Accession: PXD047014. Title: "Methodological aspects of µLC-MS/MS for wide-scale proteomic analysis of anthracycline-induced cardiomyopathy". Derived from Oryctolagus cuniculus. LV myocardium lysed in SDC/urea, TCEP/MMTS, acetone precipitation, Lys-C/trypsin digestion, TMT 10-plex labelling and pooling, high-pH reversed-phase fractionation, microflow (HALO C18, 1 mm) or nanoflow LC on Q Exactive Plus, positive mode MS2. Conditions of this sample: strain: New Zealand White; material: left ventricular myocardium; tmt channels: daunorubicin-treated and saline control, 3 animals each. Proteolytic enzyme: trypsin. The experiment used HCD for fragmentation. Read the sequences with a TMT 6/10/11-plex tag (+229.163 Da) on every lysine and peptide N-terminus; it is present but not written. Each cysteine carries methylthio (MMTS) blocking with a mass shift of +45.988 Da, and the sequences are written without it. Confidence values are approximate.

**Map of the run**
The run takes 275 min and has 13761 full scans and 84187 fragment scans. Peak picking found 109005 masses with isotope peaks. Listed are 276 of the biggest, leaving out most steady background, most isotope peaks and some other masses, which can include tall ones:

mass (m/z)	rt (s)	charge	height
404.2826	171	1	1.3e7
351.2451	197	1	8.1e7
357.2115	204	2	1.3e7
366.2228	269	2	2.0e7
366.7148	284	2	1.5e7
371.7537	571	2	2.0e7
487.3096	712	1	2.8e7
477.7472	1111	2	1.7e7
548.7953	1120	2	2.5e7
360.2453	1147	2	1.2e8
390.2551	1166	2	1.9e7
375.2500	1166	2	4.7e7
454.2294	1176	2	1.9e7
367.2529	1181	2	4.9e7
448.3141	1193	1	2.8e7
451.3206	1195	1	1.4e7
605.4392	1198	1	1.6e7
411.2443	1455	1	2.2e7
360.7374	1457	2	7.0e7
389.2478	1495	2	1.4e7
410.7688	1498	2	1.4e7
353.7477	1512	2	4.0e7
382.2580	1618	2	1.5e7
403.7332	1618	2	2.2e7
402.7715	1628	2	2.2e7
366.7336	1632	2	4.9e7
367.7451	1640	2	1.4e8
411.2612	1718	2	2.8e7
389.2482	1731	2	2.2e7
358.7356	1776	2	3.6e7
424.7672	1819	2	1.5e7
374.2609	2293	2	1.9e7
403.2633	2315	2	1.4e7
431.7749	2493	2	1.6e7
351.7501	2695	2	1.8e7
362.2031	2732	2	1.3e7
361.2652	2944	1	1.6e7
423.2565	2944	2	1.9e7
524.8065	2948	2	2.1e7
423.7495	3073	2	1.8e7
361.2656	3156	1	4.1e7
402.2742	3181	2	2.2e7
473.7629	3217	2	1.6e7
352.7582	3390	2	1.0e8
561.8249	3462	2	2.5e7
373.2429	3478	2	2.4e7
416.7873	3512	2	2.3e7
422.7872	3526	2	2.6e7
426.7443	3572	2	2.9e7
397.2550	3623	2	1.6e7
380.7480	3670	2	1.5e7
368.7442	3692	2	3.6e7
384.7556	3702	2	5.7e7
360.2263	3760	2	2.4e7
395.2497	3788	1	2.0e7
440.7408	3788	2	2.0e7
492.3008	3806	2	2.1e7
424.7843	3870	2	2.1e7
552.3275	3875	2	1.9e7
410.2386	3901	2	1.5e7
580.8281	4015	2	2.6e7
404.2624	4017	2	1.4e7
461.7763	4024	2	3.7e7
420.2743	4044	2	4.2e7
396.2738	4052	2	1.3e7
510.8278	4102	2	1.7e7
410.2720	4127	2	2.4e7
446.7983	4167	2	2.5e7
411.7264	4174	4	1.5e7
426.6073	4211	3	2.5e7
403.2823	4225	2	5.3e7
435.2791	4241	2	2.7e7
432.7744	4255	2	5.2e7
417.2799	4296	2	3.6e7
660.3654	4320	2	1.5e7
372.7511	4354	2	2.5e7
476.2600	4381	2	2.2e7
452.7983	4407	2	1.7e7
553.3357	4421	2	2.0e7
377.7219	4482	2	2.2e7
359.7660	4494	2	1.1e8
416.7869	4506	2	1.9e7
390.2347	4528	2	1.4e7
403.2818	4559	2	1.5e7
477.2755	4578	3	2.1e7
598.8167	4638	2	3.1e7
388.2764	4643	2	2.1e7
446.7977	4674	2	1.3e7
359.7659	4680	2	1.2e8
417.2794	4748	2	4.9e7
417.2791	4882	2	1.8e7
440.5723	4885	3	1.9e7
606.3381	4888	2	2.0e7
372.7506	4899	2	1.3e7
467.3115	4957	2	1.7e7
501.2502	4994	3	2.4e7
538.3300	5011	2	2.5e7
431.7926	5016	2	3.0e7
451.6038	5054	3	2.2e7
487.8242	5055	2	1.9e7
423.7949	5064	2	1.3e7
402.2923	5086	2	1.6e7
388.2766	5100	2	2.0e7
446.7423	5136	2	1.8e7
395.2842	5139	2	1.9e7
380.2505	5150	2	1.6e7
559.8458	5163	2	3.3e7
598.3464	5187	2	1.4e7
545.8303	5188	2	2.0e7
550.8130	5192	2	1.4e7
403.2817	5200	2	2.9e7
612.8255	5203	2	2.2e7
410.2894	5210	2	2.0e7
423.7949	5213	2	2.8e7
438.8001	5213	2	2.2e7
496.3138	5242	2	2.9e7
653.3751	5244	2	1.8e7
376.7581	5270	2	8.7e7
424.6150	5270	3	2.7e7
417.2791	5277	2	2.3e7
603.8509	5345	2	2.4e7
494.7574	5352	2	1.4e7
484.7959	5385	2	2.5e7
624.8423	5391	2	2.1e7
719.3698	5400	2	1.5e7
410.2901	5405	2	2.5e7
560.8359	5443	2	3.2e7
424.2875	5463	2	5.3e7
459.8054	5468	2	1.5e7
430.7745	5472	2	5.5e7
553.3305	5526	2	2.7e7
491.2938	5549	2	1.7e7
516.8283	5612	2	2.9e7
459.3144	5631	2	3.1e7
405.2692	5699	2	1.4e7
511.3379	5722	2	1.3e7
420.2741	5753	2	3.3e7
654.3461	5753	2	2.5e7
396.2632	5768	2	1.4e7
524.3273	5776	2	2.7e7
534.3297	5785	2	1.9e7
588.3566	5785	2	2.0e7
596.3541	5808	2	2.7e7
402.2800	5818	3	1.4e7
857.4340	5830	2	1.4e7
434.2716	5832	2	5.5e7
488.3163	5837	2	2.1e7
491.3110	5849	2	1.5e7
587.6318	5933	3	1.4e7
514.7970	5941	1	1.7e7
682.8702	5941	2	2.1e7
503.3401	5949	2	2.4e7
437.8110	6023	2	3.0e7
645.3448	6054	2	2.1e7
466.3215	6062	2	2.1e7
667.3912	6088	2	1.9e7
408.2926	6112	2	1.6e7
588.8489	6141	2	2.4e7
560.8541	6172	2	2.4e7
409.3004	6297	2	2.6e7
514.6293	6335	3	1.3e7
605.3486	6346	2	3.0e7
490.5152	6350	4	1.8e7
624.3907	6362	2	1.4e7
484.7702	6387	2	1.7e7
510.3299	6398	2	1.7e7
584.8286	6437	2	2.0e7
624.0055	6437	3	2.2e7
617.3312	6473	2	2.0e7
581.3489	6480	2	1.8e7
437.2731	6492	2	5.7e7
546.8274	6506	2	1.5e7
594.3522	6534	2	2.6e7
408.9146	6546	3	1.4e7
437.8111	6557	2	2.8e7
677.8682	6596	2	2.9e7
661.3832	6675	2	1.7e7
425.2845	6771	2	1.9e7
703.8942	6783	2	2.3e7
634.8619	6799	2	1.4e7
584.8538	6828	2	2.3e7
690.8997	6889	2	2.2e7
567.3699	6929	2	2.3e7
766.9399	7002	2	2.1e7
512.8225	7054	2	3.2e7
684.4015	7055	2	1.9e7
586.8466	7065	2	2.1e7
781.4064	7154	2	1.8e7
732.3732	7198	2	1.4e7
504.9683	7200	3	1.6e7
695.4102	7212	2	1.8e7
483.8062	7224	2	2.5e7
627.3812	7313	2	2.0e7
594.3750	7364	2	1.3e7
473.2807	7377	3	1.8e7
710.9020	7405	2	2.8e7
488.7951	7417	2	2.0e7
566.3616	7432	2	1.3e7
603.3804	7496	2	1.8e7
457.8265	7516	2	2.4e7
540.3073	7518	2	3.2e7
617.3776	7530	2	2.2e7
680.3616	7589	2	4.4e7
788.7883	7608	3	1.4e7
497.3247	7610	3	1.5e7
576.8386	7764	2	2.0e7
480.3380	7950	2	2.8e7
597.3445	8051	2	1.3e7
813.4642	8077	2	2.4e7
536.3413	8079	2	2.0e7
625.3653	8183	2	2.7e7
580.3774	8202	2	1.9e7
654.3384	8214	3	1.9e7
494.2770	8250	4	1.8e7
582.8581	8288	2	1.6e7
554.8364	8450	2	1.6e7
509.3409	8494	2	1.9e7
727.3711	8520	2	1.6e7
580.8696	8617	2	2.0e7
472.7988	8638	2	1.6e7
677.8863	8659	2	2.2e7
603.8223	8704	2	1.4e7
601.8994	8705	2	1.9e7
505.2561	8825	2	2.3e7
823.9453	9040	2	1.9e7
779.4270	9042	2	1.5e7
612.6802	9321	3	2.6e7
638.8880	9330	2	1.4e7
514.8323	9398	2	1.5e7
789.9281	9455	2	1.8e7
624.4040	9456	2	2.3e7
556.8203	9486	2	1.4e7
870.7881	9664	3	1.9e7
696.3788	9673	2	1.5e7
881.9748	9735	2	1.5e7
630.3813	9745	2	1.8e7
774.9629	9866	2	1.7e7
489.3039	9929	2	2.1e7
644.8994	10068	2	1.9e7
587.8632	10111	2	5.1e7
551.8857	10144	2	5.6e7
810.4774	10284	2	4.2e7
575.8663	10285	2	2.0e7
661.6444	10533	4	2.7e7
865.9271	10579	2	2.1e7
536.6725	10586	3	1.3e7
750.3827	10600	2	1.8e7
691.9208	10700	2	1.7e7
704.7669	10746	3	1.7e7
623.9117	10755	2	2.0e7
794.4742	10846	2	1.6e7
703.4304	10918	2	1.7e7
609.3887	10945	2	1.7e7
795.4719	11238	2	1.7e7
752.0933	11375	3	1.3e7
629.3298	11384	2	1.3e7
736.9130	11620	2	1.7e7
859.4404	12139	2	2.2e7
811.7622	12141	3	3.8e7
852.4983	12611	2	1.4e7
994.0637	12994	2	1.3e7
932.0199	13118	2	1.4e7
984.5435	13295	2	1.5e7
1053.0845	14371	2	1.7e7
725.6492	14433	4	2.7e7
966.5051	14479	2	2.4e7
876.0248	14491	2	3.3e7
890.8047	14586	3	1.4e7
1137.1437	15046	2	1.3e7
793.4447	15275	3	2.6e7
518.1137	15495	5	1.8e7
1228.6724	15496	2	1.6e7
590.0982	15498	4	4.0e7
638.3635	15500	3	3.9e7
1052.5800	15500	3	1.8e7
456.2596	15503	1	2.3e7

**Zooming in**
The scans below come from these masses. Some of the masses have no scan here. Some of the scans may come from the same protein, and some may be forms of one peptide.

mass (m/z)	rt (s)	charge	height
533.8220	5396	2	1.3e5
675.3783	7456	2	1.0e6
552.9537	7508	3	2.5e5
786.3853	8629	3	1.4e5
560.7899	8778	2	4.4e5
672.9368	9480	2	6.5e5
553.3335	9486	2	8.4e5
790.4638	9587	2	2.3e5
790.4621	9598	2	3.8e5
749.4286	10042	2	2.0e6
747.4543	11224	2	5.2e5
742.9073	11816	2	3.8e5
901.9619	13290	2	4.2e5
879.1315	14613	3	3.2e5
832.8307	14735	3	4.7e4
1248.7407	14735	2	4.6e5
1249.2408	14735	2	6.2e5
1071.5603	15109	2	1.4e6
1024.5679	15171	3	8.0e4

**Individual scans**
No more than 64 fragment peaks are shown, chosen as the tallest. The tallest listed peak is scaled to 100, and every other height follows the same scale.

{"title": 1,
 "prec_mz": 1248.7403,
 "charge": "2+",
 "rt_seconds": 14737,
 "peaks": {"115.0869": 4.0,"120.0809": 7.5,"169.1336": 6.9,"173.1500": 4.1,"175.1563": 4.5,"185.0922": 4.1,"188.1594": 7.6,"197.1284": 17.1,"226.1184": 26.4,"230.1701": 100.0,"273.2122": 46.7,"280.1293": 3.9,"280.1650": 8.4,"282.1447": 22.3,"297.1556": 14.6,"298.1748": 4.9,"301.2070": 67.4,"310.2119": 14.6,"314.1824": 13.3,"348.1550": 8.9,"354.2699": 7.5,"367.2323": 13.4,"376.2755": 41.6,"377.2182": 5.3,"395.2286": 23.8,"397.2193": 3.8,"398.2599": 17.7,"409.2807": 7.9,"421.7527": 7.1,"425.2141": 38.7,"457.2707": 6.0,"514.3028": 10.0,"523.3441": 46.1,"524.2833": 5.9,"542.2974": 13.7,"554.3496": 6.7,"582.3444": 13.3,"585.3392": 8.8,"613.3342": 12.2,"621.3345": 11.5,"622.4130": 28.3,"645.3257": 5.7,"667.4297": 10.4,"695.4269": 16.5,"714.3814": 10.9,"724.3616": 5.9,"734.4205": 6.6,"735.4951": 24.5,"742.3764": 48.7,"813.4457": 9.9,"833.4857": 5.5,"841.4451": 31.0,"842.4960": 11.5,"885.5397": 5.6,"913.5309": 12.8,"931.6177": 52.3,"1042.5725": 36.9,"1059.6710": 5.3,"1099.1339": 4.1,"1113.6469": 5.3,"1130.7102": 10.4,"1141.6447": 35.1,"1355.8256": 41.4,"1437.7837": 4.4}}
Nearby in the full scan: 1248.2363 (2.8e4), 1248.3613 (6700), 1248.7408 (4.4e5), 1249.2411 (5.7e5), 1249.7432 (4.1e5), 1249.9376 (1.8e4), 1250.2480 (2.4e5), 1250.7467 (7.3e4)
Assignment: APPSIFAEVPQAQPVLVFK, 99%
Protein: Aspartate aminotransferase (GOT1, G1T332)
Explained peaks: [(376.2755, "y1"), (523.3441, "y2"), (622.4130, "y3"), (735.4951, "y4"), (931.6177, "y6"), (1059.6710, "y7"), (1130.7102, "y8"), (1355.8256, "y10"), (301.2070, "b1"), (398.2599, "b2"), (582.3444, "b4"), (695.4269, "b5"), (842.4960, "b6"), (913.5309, "b7"), (1042.5725, "b8"), (1141.6447, "b9"), (1437.7837, "b12"), (273.2122, "a1"), (554.3496, "a4"), (667.4297, "a5"), (885.5397, "a7"), (1113.6469, "a9"), (169.1336, "internal VP-CO"), (185.0922, "internal PS"), (197.1284, "internal VP"), (226.1184, "internal PQ"), (280.1650, "internal PSI-H2O"), (282.1447, "internal PPS"), (297.1556, "internal PQA"), (298.1748, "internal PSI"), (310.2119, "internal PVL"), (348.1550, "internal FAE"), (395.2286, "internal PPSI"), (409.2807, "internal PVLV"), (425.2141, "internal PQAQ"), (542.2974, "internal PPSIF"), (613.3342, "internal PPSIFA"), (621.3345, "internal PQAQPV"), (645.3257, "internal PSIFAE"), (120.0809, "F immonium"), (230.1701, "whole tag")]

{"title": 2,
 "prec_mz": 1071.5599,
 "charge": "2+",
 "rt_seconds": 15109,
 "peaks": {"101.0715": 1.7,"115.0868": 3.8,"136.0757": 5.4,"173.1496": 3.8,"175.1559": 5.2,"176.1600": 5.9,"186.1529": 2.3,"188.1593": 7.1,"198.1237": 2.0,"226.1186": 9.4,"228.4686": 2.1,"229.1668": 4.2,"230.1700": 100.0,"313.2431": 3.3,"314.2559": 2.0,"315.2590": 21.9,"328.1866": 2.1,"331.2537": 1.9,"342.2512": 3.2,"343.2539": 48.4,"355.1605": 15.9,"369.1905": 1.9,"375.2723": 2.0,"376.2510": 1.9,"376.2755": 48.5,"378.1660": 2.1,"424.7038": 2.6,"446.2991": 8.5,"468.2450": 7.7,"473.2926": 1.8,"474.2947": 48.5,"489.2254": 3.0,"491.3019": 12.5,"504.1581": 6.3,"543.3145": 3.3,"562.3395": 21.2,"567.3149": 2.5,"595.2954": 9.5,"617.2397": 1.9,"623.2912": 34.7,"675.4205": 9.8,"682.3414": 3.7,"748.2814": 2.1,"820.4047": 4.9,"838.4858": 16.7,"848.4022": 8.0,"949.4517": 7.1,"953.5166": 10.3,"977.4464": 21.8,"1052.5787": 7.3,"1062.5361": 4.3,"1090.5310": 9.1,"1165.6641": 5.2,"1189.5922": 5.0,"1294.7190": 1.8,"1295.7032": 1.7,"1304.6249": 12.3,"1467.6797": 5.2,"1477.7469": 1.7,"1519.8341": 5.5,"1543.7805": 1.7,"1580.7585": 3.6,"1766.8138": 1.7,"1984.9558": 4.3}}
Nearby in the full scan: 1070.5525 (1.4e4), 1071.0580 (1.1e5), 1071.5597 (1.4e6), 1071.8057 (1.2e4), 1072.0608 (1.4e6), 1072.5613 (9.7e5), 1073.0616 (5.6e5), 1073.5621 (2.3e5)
Assignment: LMCPQEIVDYIADK, 99%
Protein: Acyl carrier protein (NDUFAB1, G1SV75)
Explained peaks: [(376.2755, "y1"), (491.3019, "y2"), (562.3395, "y3"), (675.4205, "y4"), (838.4858, "y5"), (953.5166, "y6"), (1052.5787, "y7"), (1165.6641, "y8"), (1294.7190, "y9"), (1519.8341, "y11"), (343.2539, "b1"), (474.2947, "b2"), (623.2912, "b3"), (848.4022, "b5"), (977.4464, "b6"), (1090.5310, "b7"), (1189.5922, "b8"), (1304.6249, "b9"), (1467.6797, "b10"), (1580.7585, "b11"), (473.2926, "y2-H2O"), (315.2590, "a1"), (446.2991, "a2"), (595.2954, "a3"), (820.4047, "a5"), (949.4517, "a6"), (1062.5361, "a7"), (198.1237, "internal PQ-CO"), (226.1186, "internal PQ"), (328.1866, "internal IVD"), (355.1605, "internal PQE"), (378.1660, "internal VDY"), (468.2450, "internal PQEI"), (504.1581, "internal CPQE"), (567.3149, "internal PQEIV"), (682.3414, "internal PQEIVD"), (101.0715, "Q immonium"), (136.0757, "Y immonium"), (230.1700, "whole tag")]

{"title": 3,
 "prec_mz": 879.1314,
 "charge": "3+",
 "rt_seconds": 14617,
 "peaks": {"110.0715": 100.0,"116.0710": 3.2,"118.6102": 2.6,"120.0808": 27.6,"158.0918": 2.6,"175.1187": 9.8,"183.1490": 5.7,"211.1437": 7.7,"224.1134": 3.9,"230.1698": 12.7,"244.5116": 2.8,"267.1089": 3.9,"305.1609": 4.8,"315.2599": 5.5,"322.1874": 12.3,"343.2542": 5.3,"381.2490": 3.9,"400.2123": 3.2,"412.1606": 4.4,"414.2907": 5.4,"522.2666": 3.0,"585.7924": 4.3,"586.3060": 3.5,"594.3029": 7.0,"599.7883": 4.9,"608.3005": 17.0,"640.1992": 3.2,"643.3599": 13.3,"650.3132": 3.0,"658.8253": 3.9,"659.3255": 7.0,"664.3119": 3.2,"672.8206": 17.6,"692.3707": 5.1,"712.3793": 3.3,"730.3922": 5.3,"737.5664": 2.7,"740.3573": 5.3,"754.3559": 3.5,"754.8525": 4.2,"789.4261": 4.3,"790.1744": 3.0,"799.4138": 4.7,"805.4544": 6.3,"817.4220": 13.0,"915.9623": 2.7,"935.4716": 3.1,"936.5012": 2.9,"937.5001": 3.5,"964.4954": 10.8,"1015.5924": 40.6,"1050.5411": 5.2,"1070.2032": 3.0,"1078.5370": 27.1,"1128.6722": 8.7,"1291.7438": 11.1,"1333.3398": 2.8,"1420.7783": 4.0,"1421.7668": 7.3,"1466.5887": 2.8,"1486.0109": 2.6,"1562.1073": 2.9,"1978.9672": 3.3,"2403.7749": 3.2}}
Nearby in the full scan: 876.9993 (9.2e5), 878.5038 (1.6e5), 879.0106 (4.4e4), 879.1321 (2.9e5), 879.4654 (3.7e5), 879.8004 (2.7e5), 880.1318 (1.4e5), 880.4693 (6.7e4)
Assignment: IANDSSFNHEYLPILGLAEFR, 99%
Protein: Aspartate aminotransferase (GOT1, G1T332)
Explained peaks: [(175.1187, "y1"), (322.1874, "y2"), (522.2666, "y4"), (692.3707, "y6"), (805.4544, "y7"), (1015.5924, "y9"), (1128.6722, "y10"), (1291.7438, "y11"), (1420.7783, "y12"), (343.2542, "b1"), (414.2907, "b2"), (643.3599, "b4"), (730.3922, "b5"), (817.4220, "b6"), (964.4954, "b7"), (1078.5370, "b8"), (608.3005, "b9^2"), (672.8206, "b10^2"), (754.3559, "b11^2"), (915.9623, "b14^2"), (158.0918, "y1-NH3"), (305.1609, "y2-NH3"), (712.3793, "b5-H2O"), (799.4138, "b6-H2O"), (599.7883, "b9-NH3^2"), (664.3119, "b10-NH3^2"), (315.2599, "a1"), (789.4261, "a6"), (936.5012, "a7"), (1050.5411, "a8"), (183.1490, "internal LP-CO"), (211.1437, "internal LP"), (267.1089, "internal HE"), (381.2490, "internal PILG"), (110.0715, "H immonium"), (120.0808, "F immonium"), (230.1698, "whole tag"), (754.8525, "b11^2 isotope")]

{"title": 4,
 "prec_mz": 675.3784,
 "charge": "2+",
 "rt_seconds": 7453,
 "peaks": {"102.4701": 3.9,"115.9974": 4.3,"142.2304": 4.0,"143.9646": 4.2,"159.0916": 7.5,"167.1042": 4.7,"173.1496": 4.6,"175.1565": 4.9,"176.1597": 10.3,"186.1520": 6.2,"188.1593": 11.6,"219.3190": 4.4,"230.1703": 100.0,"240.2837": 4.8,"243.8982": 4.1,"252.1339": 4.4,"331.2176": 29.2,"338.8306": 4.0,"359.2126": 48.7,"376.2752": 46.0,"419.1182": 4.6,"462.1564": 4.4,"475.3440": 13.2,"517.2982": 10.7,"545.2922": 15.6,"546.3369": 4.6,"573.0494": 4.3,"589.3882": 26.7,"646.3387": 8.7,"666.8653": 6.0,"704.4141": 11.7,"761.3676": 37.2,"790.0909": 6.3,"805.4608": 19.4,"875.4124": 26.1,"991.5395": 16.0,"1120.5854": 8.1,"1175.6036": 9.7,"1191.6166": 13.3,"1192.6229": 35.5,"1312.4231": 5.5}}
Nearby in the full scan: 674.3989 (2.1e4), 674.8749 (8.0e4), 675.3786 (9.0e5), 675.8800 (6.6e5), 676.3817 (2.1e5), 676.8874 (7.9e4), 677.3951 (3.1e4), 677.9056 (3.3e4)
Assignment: EWTDNVK, 99%
Protein: Aspartate aminotransferase (GOT1, G1T332)
Explained peaks: [(376.2752, "y1"), (475.3440, "y2"), (589.3882, "y3"), (704.4141, "y4"), (805.4608, "y5"), (991.5395, "y6"), (359.2126, "b1"), (545.2922, "b2"), (646.3387, "b3"), (761.3676, "b4"), (875.4124, "b5"), (331.2176, "a1"), (517.2982, "a2"), (666.8653, "precursor-NH3^2"), (159.0916, "W immonium"), (230.1703, "whole tag")]

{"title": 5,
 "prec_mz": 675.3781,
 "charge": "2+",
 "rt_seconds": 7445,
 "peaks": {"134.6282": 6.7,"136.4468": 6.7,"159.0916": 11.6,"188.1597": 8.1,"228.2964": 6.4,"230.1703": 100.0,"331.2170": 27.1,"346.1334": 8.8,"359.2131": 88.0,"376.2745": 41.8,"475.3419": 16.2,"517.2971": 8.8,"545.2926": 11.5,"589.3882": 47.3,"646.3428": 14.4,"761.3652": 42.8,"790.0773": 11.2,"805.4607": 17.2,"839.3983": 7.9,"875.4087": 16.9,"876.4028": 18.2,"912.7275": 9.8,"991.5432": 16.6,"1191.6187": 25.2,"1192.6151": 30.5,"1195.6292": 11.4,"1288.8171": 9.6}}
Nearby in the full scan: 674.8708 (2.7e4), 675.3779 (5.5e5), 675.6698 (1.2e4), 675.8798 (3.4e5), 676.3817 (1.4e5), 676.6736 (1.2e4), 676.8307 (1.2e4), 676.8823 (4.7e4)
The same precursor as scan 4 and at about the same time. Recurring here: that scan's b3, b4, b5, y1, y2, y3, y5 and y6.
Assignment: EWTDNVK, 99%
Protein: Aspartate aminotransferase (GOT1, G1T332)
Explained peaks: [(376.2745, "y1"), (475.3419, "y2"), (589.3882, "y3"), (805.4607, "y5"), (991.5432, "y6"), (359.2131, "b1"), (545.2926, "b2"), (646.3428, "b3"), (761.3652, "b4"), (875.4087, "b5"), (331.2170, "a1"), (517.2971, "a2"), (159.0916, "W immonium"), (230.1703, "whole tag")]

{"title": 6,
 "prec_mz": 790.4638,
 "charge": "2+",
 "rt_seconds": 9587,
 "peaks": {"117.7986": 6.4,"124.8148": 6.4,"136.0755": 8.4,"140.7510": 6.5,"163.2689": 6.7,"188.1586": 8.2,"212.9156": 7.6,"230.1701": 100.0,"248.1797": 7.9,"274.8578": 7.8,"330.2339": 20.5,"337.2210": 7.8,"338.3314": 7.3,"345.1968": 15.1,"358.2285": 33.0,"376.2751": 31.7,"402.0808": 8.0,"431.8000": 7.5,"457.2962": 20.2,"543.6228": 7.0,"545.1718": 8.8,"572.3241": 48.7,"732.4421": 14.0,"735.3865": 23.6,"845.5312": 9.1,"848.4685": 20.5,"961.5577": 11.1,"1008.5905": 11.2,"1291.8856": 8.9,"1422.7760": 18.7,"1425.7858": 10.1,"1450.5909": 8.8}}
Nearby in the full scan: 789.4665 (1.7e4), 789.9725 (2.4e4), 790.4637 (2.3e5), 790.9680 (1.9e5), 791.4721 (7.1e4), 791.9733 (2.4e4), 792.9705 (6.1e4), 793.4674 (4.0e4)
Assignment: QVDYLINEK, 99%
Protein: Aspartate aminotransferase (GOT1, G1T332)
Explained peaks: [(376.2751, "y1"), (732.4421, "y4"), (845.5312, "y5"), (1008.5905, "y6"), (358.2285, "b1"), (457.2962, "b2"), (572.3241, "b3"), (735.3865, "b4"), (848.4685, "b5"), (961.5577, "b6"), (330.2339, "a1"), (136.0755, "Y immonium"), (230.1701, "whole tag")]

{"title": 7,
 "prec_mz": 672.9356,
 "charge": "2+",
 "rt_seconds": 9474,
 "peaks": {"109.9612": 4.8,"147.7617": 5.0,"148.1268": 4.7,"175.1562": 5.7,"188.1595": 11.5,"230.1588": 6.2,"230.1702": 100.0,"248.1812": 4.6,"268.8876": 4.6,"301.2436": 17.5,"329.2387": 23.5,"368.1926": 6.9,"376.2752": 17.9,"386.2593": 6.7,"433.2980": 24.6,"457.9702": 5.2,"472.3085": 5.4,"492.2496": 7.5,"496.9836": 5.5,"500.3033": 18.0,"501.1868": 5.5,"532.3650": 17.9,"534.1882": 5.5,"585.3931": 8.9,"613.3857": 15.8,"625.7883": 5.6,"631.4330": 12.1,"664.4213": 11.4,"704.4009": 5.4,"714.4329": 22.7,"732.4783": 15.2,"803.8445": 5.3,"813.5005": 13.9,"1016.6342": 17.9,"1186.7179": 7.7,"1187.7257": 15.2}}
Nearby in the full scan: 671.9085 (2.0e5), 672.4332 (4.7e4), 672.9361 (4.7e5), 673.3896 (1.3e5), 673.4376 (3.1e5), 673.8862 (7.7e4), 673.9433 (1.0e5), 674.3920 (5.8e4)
Assignment: VGNLTVVGK, 99%
Protein: Aspartate aminotransferase (GOT1, G1T332)
Explained peaks: [(376.2752, "y1"), (433.2980, "y2"), (532.3650, "y3"), (631.4330, "y4"), (732.4783, "y5"), (1016.6342, "y8"), (329.2387, "b1"), (386.2593, "b2"), (500.3033, "b3"), (613.3857, "b4"), (714.4329, "b5"), (813.5005, "b6"), (301.2436, "a1"), (472.3085, "a3"), (585.3931, "a4"), (664.4213, "precursor-NH3^2"), (230.1702, "whole tag")]

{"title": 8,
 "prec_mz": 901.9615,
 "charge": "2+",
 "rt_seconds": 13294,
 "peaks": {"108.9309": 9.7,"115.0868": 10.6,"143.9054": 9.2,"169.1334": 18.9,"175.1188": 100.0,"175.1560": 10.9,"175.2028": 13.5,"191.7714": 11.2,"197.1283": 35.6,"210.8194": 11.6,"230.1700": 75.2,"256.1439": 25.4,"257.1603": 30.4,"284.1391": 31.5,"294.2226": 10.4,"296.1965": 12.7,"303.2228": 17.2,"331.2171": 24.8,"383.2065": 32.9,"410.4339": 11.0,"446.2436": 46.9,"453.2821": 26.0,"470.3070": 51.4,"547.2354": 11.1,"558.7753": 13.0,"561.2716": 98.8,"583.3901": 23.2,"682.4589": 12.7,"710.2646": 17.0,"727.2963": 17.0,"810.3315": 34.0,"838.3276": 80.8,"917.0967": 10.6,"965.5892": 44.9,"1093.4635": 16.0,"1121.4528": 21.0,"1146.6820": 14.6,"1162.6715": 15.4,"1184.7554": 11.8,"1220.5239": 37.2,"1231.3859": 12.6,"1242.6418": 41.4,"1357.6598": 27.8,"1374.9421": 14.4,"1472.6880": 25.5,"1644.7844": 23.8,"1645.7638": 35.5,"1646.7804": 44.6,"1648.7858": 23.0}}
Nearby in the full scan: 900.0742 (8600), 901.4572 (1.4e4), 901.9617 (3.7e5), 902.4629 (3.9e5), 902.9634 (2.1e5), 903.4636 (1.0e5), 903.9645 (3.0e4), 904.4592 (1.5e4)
Assignment: TDDCQPWVLPVVR, 99%
Protein: Aspartate aminotransferase (GOT1, G1T332)
Explained peaks: [(175.1188, "y1"), (470.3070, "y4"), (583.3901, "y5"), (682.4589, "y6"), (965.5892, "y8"), (1242.6418, "y10"), (1357.6598, "y11"), (1472.6880, "y12"), (331.2171, "b1"), (446.2436, "b2"), (561.2716, "b3"), (710.2646, "b4"), (838.3276, "b5"), (1121.4528, "b7"), (1220.5239, "b8"), (257.1603, "y2-NH3"), (453.2821, "y4-NH3"), (303.2228, "a1"), (810.3315, "a5"), (1093.4635, "a7"), (169.1334, "internal PV-CO"), (197.1283, "internal PV"), (256.1439, "internal PW-CO"), (284.1391, "internal PW"), (296.1965, "internal PVV"), (383.2065, "internal PWV"), (230.1700, "whole tag")]

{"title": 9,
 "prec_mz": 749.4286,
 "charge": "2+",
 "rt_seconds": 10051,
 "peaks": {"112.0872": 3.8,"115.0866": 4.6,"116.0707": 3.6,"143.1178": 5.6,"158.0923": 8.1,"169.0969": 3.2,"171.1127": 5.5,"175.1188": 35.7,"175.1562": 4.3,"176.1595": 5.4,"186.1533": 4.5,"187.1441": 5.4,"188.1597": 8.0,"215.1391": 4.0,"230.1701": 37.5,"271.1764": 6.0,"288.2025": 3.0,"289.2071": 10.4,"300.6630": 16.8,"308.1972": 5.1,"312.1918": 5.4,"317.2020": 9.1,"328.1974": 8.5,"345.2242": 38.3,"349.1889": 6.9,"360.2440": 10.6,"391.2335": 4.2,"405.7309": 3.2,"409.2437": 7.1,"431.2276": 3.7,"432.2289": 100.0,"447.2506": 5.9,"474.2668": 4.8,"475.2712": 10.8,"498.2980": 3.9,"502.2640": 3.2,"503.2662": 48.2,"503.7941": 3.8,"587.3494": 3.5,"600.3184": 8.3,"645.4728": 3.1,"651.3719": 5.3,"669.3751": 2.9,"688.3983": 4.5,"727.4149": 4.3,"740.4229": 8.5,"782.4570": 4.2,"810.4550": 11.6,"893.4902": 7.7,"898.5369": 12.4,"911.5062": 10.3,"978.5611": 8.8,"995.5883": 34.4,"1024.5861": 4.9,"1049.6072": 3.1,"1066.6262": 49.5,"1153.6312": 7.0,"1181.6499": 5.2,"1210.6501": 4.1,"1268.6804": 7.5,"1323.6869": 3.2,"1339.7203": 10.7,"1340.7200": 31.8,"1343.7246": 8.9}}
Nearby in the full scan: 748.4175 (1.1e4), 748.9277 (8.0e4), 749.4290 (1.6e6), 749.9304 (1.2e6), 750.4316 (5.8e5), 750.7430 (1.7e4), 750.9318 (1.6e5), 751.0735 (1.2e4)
Assignment: SDAPPLTLEGIR, 99%
Protein: Acyl carrier protein (NDUFAB1, G1SV75)
Explained peaks: [(175.1188, "y1"), (288.2025, "y2"), (345.2242, "y3"), (474.2668, "y4"), (587.3494, "y5"), (688.3983, "y6"), (898.5369, "y8"), (995.5883, "y9"), (498.2980, "y9^2"), (1066.6262, "y10"), (1181.6499, "y11"), (317.2020, "b1"), (432.2289, "b2"), (503.2662, "b3"), (600.3184, "b4"), (810.4550, "b6"), (911.5062, "b7"), (1024.5861, "b8"), (1153.6312, "b9"), (1210.6501, "b10"), (158.0923, "y1-NH3"), (271.1764, "y2-NH3"), (328.1974, "y3-NH3"), (978.5611, "y9-NH3"), (1049.6072, "y10-NH3"), (893.4902, "b7-H2O"), (289.2071, "a1"), (475.2712, "a3"), (782.4570, "a6"), (740.4229, "precursor-H2O^2"), (143.1178, "internal GI-CO"), (169.0969, "internal AP"), (171.1127, "internal GI"), (187.1441, "internal LT-CO"), (215.1391, "internal LT"), (308.1972, "internal PPL"), (312.1918, "internal PLT"), (409.2437, "internal PPLT"), (651.3719, "internal PPLTLE"), (112.0872, "R-NH3 immonium"), (230.1701, "whole tag")]

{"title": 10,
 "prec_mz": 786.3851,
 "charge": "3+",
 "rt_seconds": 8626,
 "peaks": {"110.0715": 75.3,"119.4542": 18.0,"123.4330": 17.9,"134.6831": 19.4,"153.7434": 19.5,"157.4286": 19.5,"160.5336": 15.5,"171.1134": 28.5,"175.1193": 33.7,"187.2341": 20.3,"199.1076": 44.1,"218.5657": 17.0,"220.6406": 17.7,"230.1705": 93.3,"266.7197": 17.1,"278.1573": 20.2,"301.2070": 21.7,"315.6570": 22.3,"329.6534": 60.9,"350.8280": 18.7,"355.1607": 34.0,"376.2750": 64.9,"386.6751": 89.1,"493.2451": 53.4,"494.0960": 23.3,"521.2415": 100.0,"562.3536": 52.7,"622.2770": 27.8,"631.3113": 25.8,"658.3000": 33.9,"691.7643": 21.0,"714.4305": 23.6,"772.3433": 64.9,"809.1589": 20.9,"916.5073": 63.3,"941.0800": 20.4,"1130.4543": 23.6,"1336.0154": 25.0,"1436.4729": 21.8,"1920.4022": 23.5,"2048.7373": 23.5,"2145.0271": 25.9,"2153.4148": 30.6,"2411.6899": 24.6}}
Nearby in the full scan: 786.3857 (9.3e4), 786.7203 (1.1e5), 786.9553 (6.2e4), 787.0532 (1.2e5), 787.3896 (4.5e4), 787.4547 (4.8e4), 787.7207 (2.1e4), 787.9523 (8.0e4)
Assignment: ACAHNPTGTDPTPEQWK, 99%
Protein: Aspartate aminotransferase (GOT1, G1T332)
Explained peaks: [(376.2750, "y1"), (562.3536, "y2"), (916.5073, "y5"), (301.2070, "b1"), (521.2415, "b3"), (658.3000, "b4"), (329.6534, "b4^2"), (772.3433, "b5"), (386.6751, "b5^2"), (622.2770, "b10^2"), (493.2451, "a3"), (171.1134, "internal PT-CO"), (199.1076, "internal PT"), (355.1607, "internal PEQ"), (110.0715, "H immonium"), (230.1705, "whole tag")]

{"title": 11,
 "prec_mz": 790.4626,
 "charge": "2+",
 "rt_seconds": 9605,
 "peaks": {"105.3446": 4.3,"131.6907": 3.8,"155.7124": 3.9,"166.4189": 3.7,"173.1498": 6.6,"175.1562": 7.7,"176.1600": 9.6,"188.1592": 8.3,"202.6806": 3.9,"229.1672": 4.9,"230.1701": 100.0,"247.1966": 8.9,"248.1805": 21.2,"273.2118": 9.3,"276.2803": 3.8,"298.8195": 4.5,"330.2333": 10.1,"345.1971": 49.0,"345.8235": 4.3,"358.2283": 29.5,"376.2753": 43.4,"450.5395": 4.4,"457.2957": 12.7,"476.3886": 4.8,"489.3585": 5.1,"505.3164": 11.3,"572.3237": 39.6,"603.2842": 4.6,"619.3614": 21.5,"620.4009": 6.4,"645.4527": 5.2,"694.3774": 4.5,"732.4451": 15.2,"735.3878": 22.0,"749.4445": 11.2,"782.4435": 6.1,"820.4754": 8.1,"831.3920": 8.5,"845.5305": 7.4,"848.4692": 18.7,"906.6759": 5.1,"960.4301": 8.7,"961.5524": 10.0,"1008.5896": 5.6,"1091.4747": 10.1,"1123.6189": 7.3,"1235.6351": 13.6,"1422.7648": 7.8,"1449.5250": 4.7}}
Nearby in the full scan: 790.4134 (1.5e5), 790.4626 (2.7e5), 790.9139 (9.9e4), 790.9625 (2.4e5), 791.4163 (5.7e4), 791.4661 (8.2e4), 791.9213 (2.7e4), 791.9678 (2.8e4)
Same precursor as scan 6 and at about the same time. Shared peaks include that scan's b3, b4, b5, b6, y1, y4, y5 and y6.
Assignment: QVDYLINEK, 99%
Protein: Aspartate aminotransferase (GOT1, G1T332)
Explained peaks: [(376.2753, "y1"), (505.3164, "y2"), (619.3614, "y3"), (732.4451, "y4"), (845.5305, "y5"), (1008.5896, "y6"), (1123.6189, "y7"), (358.2283, "b1"), (457.2957, "b2"), (572.3237, "b3"), (735.3878, "b4"), (848.4692, "b5"), (961.5524, "b6"), (330.2333, "a1"), (820.4754, "a5"), (230.1701, "whole tag")]

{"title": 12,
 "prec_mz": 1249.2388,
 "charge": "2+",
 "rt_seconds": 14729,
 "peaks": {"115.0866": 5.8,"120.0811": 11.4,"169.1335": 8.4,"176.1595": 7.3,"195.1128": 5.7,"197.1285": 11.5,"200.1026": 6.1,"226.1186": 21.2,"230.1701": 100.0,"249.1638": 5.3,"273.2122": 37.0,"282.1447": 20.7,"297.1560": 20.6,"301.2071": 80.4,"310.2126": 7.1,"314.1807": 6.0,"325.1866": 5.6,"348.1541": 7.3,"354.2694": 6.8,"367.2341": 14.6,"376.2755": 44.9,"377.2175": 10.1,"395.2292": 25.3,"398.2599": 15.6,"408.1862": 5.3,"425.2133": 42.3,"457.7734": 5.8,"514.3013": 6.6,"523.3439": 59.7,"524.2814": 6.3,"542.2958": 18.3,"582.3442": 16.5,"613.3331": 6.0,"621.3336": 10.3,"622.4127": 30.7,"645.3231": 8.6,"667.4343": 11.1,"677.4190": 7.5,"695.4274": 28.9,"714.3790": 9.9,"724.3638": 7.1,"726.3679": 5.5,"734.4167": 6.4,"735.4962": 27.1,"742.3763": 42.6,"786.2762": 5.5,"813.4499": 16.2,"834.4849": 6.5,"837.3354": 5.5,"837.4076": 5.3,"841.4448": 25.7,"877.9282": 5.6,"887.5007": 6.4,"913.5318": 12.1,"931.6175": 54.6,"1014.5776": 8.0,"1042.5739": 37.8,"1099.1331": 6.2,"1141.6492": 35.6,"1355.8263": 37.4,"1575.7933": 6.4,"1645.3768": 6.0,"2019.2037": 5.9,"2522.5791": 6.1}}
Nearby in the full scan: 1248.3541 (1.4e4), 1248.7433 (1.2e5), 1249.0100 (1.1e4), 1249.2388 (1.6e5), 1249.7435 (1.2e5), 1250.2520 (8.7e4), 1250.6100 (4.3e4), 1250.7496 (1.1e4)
Assignment: APPSIFAEVPQAQPVLVFK via the M+1 peak, 99%
Protein: Aspartate aminotransferase (GOT1, G1T332)
Explained peaks: [(376.2755, "y1"), (523.3439, "y2"), (622.4127, "y3"), (735.4962, "y4"), (931.6175, "y6"), (1355.8263, "y10"), (301.2071, "b1"), (398.2599, "b2"), (582.3442, "b4"), (695.4274, "b5"), (913.5318, "b7"), (1042.5739, "b8"), (1141.6492, "b9"), (677.4190, "b5-H2O"), (273.2122, "a1"), (667.4343, "a5"), (1014.5776, "a8"), (169.1335, "internal VP-CO"), (195.1128, "internal PP"), (197.1285, "internal VP"), (200.1026, "internal QA"), (226.1186, "internal PQ"), (282.1447, "internal PPS"), (297.1560, "internal PQA"), (310.2126, "internal PVL"), (325.1866, "internal VPQ"), (348.1541, "internal FAE"), (395.2292, "internal PPSI"), (425.2133, "internal PQAQ"), (542.2958, "internal PPSIF"), (613.3331, "internal PPSIFA"), (621.3336, "internal PQAQPV"), (645.3231, "internal PSIFAE"), (120.0811, "F immonium"), (230.1701, "whole tag")]

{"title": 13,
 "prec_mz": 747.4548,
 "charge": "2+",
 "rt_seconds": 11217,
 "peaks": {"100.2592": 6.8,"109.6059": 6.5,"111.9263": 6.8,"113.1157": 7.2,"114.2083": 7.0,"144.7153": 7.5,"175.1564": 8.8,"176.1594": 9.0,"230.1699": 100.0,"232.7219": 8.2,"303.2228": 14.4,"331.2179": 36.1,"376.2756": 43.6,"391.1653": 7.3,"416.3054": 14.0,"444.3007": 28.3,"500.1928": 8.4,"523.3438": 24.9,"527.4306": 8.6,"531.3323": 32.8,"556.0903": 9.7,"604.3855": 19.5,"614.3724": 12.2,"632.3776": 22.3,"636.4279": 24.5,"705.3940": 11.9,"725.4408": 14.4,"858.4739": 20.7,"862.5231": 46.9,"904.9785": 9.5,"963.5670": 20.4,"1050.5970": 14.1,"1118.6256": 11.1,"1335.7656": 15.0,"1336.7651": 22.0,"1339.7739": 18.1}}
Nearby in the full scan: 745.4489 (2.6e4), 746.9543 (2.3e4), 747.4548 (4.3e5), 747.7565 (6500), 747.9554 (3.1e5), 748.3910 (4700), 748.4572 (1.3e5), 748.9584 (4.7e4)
Assignment: TLSTPELFK, 99%
Protein: Aspartate aminotransferase (GOT1, G1T332)
Explained peaks: [(376.2756, "y1"), (523.3438, "y2"), (636.4279, "y3"), (862.5231, "y5"), (963.5670, "y6"), (1050.5970, "y7"), (331.2179, "b1"), (444.3007, "b2"), (531.3323, "b3"), (632.3776, "b4"), (858.4739, "b6"), (1118.6256, "b8"), (614.3724, "b4-H2O"), (303.2228, "a1"), (416.3054, "a2"), (604.3855, "a4"), (230.1699, "whole tag")]

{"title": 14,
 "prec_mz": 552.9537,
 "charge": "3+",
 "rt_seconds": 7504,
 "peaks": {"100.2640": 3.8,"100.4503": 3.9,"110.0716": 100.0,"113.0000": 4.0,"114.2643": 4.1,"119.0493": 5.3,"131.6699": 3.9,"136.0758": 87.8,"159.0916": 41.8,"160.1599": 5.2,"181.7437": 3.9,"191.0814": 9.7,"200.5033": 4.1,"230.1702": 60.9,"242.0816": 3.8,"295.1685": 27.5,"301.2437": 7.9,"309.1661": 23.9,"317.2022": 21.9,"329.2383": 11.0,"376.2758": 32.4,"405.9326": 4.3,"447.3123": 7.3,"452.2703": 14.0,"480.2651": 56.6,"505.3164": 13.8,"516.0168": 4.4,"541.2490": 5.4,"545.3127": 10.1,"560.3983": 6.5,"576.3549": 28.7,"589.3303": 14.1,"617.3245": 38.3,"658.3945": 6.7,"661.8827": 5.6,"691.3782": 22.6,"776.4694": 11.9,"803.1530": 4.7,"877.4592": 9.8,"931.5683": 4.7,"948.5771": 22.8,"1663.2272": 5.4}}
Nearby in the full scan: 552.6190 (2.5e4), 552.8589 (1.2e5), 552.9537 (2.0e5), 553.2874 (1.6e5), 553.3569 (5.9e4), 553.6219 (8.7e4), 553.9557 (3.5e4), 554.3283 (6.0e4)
Assignment: SYHYWDAEK, 99%
Protein: Aspartate aminotransferase (GOT1, G1T332)
Explained peaks: [(376.2758, "y1"), (505.3164, "y2"), (576.3549, "y3"), (691.3782, "y4"), (877.4592, "y5"), (317.2022, "b1"), (480.2651, "b2"), (617.3245, "b3"), (309.1661, "b3^2"), (541.2490, "b6^2"), (452.2703, "a2"), (589.3303, "a3"), (110.0716, "H immonium"), (136.0758, "Y immonium"), (159.0916, "W immonium"), (230.1702, "whole tag")]

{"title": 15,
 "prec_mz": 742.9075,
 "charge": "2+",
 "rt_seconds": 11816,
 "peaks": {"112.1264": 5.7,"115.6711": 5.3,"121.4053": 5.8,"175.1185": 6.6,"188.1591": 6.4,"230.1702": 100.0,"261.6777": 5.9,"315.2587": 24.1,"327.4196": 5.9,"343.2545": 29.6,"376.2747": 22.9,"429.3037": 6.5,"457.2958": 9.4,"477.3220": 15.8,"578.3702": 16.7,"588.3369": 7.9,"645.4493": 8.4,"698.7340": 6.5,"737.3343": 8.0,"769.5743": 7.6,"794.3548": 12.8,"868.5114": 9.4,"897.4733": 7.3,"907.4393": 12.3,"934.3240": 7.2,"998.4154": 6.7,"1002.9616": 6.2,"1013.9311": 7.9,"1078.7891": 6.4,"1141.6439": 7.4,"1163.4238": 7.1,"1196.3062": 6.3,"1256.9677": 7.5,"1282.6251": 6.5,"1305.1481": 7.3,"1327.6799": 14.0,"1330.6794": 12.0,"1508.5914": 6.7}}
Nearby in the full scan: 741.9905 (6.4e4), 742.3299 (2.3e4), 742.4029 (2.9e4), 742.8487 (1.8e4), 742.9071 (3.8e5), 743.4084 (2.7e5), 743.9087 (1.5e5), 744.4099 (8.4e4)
Assignment: INMCGLTTK, 99%
Protein: Aspartate aminotransferase (GOT1, G1T332)
Explained peaks: [(376.2747, "y1"), (477.3220, "y2"), (578.3702, "y3"), (897.4733, "y6"), (343.2545, "b1"), (457.2958, "b2"), (588.3369, "b3"), (737.3343, "b4"), (794.3548, "b5"), (907.4393, "b6"), (315.2587, "a1"), (429.3037, "a2"), (230.1702, "whole tag")]

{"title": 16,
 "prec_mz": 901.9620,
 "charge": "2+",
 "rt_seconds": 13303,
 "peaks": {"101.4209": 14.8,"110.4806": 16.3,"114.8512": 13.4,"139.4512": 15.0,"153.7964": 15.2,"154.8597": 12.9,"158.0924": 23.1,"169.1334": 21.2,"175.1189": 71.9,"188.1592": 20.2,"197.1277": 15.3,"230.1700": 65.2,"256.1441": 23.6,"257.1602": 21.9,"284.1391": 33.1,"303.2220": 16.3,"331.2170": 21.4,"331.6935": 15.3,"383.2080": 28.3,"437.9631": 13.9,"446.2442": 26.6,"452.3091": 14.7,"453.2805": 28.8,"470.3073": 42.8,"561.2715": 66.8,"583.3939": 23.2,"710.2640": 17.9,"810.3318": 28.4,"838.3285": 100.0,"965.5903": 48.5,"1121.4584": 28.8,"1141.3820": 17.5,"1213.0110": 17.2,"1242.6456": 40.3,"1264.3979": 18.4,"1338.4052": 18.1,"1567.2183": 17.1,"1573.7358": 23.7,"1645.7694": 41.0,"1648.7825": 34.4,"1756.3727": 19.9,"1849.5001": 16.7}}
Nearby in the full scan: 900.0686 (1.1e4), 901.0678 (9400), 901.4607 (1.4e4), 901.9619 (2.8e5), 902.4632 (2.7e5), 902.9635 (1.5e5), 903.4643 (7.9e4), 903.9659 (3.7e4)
Same precursor as scan 8 and at about the same time. Recurring here: that scan's b4, b5, b7, y1, y4, y5, y8 and y10.
Assignment: TDDCQPWVLPVVR, 99%
Protein: Aspartate aminotransferase (GOT1, G1T332)
Explained peaks: [(175.1189, "y1"), (470.3073, "y4"), (583.3939, "y5"), (965.5903, "y8"), (1242.6456, "y10"), (331.2170, "b1"), (446.2442, "b2"), (561.2715, "b3"), (710.2640, "b4"), (838.3285, "b5"), (1121.4584, "b7"), (158.0924, "y1-NH3"), (257.1602, "y2-NH3"), (453.2805, "y4-NH3"), (303.2220, "a1"), (810.3318, "a5"), (169.1334, "internal PV-CO"), (197.1277, "internal PV"), (256.1441, "internal PW-CO"), (284.1391, "internal PW"), (383.2080, "internal PWV"), (230.1700, "whole tag")]

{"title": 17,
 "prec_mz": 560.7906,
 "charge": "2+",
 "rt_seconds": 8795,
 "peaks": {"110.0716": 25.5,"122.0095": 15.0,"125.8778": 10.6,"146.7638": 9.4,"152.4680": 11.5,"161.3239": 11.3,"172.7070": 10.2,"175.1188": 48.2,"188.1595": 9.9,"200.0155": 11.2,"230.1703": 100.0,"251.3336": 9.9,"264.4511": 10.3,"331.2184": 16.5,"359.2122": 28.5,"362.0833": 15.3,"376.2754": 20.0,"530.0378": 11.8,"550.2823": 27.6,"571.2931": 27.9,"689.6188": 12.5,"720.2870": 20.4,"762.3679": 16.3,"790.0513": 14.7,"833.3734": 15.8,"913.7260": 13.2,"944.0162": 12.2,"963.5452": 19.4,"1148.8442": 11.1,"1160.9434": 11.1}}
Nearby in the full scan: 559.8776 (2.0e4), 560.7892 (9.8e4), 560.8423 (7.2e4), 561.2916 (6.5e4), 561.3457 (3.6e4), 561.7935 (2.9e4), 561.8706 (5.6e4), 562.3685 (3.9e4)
Assignment: EPDCILR, 95%
Protein: Aspartate aminotransferase (GOT1, G1T332)
Explained peaks: [(175.1188, "y1"), (550.2823, "y4"), (762.3679, "y6"), (359.2122, "b1"), (571.2931, "b3"), (720.2870, "b4"), (833.3734, "b5"), (331.2184, "a1"), (362.0833, "internal PDC"), (230.1703, "whole tag")]

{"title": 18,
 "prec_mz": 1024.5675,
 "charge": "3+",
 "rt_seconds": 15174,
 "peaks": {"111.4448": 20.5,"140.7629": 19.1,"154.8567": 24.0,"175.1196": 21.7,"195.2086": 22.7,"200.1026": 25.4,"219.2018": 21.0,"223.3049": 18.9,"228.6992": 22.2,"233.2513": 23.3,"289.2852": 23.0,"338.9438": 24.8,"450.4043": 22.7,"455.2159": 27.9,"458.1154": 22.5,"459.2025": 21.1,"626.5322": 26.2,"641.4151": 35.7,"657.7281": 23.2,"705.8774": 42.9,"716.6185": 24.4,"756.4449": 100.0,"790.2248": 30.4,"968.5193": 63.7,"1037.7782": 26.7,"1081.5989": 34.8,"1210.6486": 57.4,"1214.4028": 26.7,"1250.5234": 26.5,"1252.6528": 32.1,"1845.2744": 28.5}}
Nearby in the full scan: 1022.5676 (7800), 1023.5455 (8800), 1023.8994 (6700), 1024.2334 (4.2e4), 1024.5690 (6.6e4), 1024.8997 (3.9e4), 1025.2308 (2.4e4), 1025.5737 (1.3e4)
Assignment: VQLADPDLEQAALLIQALGNHEDVIR via the M+1 peak, 60% / none of these, 40%
Protein: Mitogen-activated protein kinase kinase kinase 3 (MAP3K3, A0A5F9C2Q7), if the peptide is right
Explained peaks: [(175.1196, "y1"), (641.4151, "b4"), (756.4449, "b5"), (968.5193, "b7"), (1081.5989, "b8"), (1210.6486, "b9")]

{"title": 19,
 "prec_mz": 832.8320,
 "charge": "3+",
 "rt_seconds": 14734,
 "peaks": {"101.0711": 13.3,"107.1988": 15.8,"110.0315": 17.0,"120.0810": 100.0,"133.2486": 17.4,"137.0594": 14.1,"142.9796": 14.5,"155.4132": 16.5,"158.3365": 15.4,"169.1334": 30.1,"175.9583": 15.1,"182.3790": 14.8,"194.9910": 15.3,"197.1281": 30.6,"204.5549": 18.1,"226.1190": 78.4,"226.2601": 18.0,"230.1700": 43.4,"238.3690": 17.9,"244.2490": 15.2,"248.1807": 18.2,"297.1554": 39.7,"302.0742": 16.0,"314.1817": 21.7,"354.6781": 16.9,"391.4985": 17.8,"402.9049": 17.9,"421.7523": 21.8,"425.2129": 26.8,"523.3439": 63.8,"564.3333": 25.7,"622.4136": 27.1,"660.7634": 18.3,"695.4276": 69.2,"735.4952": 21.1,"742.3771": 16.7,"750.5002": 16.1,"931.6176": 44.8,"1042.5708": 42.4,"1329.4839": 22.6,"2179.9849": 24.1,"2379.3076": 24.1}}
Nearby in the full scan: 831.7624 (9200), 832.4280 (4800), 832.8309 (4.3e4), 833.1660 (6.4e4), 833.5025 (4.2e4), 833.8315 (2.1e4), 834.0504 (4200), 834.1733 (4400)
Same neutral mass as scan 1, at another charge and at about the same time. The peaks in common include scan 1's b5, b8, y2, y3, y4 and y6.
Assignment: APPSIFAEVPQAQPVLVFK, 90%
Protein: Aspartate aminotransferase (GOT1, G1T332)
Explained peaks: [(523.3439, "y2"), (622.4136, "y3"), (735.4952, "y4"), (931.6176, "y6"), (695.4276, "b5"), (1042.5708, "b8"), (564.3333, "b4-H2O"), (297.1554, "internal PQA"), (425.2129, "internal PQAQ"), (101.0711, "Q immonium"), (120.0810, "F immonium"), (230.1700, "whole tag")]

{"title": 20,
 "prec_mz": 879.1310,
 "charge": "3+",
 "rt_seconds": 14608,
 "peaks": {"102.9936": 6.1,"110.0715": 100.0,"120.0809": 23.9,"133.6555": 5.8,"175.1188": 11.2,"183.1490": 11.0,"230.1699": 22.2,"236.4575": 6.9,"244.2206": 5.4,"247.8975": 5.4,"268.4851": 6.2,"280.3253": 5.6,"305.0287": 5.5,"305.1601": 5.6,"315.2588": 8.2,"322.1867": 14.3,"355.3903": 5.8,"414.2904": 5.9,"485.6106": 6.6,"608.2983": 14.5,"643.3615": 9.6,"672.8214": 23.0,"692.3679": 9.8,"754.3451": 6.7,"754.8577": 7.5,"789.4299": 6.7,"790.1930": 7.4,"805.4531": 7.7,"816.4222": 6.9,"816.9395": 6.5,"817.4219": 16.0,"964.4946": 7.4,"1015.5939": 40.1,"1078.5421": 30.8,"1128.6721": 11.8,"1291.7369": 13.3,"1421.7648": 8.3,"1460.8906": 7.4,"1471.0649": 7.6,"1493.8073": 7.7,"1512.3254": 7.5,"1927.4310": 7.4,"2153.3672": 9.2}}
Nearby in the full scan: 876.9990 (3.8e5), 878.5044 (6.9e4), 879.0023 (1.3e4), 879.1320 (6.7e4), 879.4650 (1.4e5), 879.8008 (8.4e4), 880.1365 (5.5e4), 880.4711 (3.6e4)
Same precursor as scan 3 and at about the same time. Shared peaks include that scan's b11^2, y1, y2, y6, y7, y9, y10 and y11.
Assignment: IANDSSFNHEYLPILGLAEFR, 99%
Protein: Aspartate aminotransferase (GOT1, G1T332)
Explained peaks: [(175.1188, "y1"), (322.1867, "y2"), (692.3679, "y6"), (805.4531, "y7"), (1015.5939, "y9"), (1128.6721, "y10"), (1291.7369, "y11"), (414.2904, "b2"), (643.3615, "b4"), (817.4219, "b6"), (964.4946, "b7"), (1078.5421, "b8"), (608.2983, "b9^2"), (672.8214, "b10^2"), (754.3451, "b11^2"), (305.1601, "y2-NH3"), (315.2588, "a1"), (789.4299, "a6"), (110.0715, "H immonium"), (120.0809, "F immonium"), (230.1699, "whole tag")]

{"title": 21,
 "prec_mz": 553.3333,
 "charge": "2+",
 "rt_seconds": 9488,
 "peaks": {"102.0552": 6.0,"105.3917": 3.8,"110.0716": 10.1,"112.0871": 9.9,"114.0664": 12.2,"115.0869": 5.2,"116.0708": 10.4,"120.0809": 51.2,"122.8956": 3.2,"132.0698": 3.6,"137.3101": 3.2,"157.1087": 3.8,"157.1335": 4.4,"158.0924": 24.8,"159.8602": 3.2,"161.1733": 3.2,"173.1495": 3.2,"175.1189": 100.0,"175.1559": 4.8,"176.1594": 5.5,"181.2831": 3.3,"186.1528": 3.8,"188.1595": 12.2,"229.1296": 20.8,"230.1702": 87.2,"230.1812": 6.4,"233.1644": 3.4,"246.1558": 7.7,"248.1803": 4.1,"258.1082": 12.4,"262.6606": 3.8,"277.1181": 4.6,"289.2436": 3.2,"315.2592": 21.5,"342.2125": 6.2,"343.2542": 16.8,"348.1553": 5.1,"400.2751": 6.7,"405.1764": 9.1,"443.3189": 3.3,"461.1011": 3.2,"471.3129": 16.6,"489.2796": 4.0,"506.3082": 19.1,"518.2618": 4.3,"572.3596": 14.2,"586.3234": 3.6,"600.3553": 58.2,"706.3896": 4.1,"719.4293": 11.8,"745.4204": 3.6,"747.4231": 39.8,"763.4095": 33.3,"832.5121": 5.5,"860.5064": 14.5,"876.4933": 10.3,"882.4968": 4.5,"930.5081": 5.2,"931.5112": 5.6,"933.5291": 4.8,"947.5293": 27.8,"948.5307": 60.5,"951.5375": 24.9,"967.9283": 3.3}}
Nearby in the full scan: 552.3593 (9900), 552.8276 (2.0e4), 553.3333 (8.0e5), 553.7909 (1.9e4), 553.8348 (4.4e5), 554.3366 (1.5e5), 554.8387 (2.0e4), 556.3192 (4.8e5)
Assignment: IGAEFLAR, 99%
Protein: Aspartate aminotransferase (GOT1, G1T332)
Explained peaks: [(175.1189, "y1"), (246.1558, "y2"), (506.3082, "y4"), (706.3896, "y6"), (763.4095, "y7"), (343.2542, "b1"), (400.2751, "b2"), (471.3129, "b3"), (600.3553, "b4"), (747.4231, "b5"), (860.5064, "b6"), (157.1087, "y1-H2O"), (158.0924, "y1-NH3"), (229.1296, "y2-NH3"), (342.2125, "y3-NH3"), (489.2796, "y4-NH3"), (315.2592, "a1"), (443.3189, "a3"), (572.3596, "a4"), (719.4293, "a5"), (832.5121, "a6"), (258.1082, "internal GAE"), (277.1181, "internal EF"), (348.1553, "internal AEF"), (405.1764, "internal GAEF"), (102.0552, "E immonium"), (112.0871, "R-NH3 immonium"), (120.0809, "F immonium"), (230.1702, "whole tag")]

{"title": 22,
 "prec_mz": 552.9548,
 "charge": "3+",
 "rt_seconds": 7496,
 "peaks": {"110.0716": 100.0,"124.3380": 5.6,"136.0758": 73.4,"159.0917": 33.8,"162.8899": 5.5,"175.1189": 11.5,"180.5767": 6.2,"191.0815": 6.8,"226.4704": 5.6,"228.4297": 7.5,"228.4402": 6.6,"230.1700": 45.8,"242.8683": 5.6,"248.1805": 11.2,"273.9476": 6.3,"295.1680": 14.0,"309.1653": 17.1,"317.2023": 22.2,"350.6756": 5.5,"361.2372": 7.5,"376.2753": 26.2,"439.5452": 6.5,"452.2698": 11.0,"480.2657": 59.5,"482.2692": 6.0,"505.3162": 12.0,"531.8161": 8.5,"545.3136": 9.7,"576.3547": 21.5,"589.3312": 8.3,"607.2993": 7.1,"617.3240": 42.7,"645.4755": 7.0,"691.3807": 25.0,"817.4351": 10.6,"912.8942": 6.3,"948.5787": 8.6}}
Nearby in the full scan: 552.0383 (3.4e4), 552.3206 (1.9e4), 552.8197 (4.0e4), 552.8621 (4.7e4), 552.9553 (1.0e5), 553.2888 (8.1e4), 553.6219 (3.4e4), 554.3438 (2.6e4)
Same precursor as scan 14 and at about the same time. Recurring here: scan 14's b1, b2, b3, b3^2, y1, y2, y3 and y4.
Assignment: SYHYWDAEK, 99%
Protein: Aspartate aminotransferase (GOT1, G1T332)
Explained peaks: [(376.2753, "y1"), (505.3162, "y2"), (576.3547, "y3"), (691.3807, "y4"), (317.2023, "b1"), (480.2657, "b2"), (617.3240, "b3"), (309.1653, "b3^2"), (452.2698, "a2"), (589.3312, "a3"), (110.0716, "H immonium"), (136.0758, "Y immonium"), (159.0917, "W immonium"), (230.1700, "whole tag")]

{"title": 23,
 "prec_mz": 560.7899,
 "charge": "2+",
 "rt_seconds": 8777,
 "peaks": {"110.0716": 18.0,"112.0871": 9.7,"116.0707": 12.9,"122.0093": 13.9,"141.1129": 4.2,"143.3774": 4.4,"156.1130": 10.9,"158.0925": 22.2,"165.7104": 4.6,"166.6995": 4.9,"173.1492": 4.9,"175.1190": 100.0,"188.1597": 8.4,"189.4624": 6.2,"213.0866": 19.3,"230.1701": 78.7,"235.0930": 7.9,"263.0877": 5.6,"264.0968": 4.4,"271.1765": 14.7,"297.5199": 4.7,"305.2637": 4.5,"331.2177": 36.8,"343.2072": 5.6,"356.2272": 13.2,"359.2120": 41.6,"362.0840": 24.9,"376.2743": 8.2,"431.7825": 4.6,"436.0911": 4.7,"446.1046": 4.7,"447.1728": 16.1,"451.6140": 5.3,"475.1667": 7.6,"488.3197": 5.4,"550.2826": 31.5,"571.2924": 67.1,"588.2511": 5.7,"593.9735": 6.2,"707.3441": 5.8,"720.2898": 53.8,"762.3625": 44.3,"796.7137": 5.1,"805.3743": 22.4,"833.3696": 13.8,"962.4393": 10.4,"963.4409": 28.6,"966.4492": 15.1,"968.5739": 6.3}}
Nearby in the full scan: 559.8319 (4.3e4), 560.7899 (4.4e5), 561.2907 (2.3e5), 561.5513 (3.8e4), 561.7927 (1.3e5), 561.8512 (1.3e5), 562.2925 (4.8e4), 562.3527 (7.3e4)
The same precursor as scan 17 and at about the same time. The peaks in common include scan 17's b1, b3, b4, b5, y1, y4 and y6.
Assignment: EPDCILR, 90%
Protein: Aspartate aminotransferase (GOT1, G1T332)
Explained peaks: [(175.1190, "y1"), (550.2826, "y4"), (762.3625, "y6"), (359.2120, "b1"), (571.2924, "b3"), (720.2898, "b4"), (833.3696, "b5"), (158.0925, "y1-NH3"), (271.1765, "y2-NH3"), (331.2177, "a1"), (805.3743, "a5"), (213.0866, "internal PD"), (235.0930, "internal CI-CO"), (263.0877, "internal CI"), (362.0840, "internal PDC"), (475.1667, "internal PDCI"), (588.2511, "internal PDCIL"), (112.0871, "R-NH3 immonium"), (230.1701, "whole tag")]

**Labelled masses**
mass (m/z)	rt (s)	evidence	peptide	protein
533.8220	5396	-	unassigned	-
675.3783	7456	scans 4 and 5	EWTDNVK	GOT1
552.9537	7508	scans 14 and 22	SYHYWDAEK	GOT1
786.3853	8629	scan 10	ACAHNPTGTDPTPEQWK	GOT1
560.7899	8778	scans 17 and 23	EPDCILR	GOT1
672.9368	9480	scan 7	VGNLTVVGK	GOT1
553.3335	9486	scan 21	IGAEFLAR	GOT1
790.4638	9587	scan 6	QVDYLINEK	GOT1
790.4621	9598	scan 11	QVDYLINEK	GOT1
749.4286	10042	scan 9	SDAPPLTLEGIR	NDUFAB1
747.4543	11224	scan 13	TLSTPELFK	GOT1
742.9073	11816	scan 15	INMCGLTTK	GOT1
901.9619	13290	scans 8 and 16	TDDCQPWVLPVVR	GOT1
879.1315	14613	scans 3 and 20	IANDSSFNHEYLPILGLAEFR	GOT1
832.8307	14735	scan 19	APPSIFAEVPQAQPVLVFK	GOT1
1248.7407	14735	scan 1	APPSIFAEVPQAQPVLVFK	GOT1
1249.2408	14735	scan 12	APPSIFAEVPQAQPVLVFK via the M+1 peak	GOT1
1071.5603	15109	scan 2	LMCPQEIVDYIADK	NDUFAB1
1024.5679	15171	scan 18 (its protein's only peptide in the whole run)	VQLADPDLEQAALLIQALGNHEDVIR via the M+1 peak (uncertain)	MAP3K3, if the peptide is right (rests on one peptide)

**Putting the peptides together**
- Scans 1, 3, 4, 5, 6, 7, 8, 10, 11, 12, 13, 14, 15, 16, 17, 19, 20, 21, 22 and 23: 12 peptides of Aspartate aminotransferase (GOT1, G1T332). These scans cover residues 2-20, 43-55, 61-81, 115-122, 158-166, 191-207, 268-283, 310-325, 370-378 and 388-396 of its 413 residues.
- Scans 2 and 9: 2 peptides of Acyl carrier protein (NDUFAB1, G1SV75). These scans cover residues 69-80 and 138-151 of its 156 residues.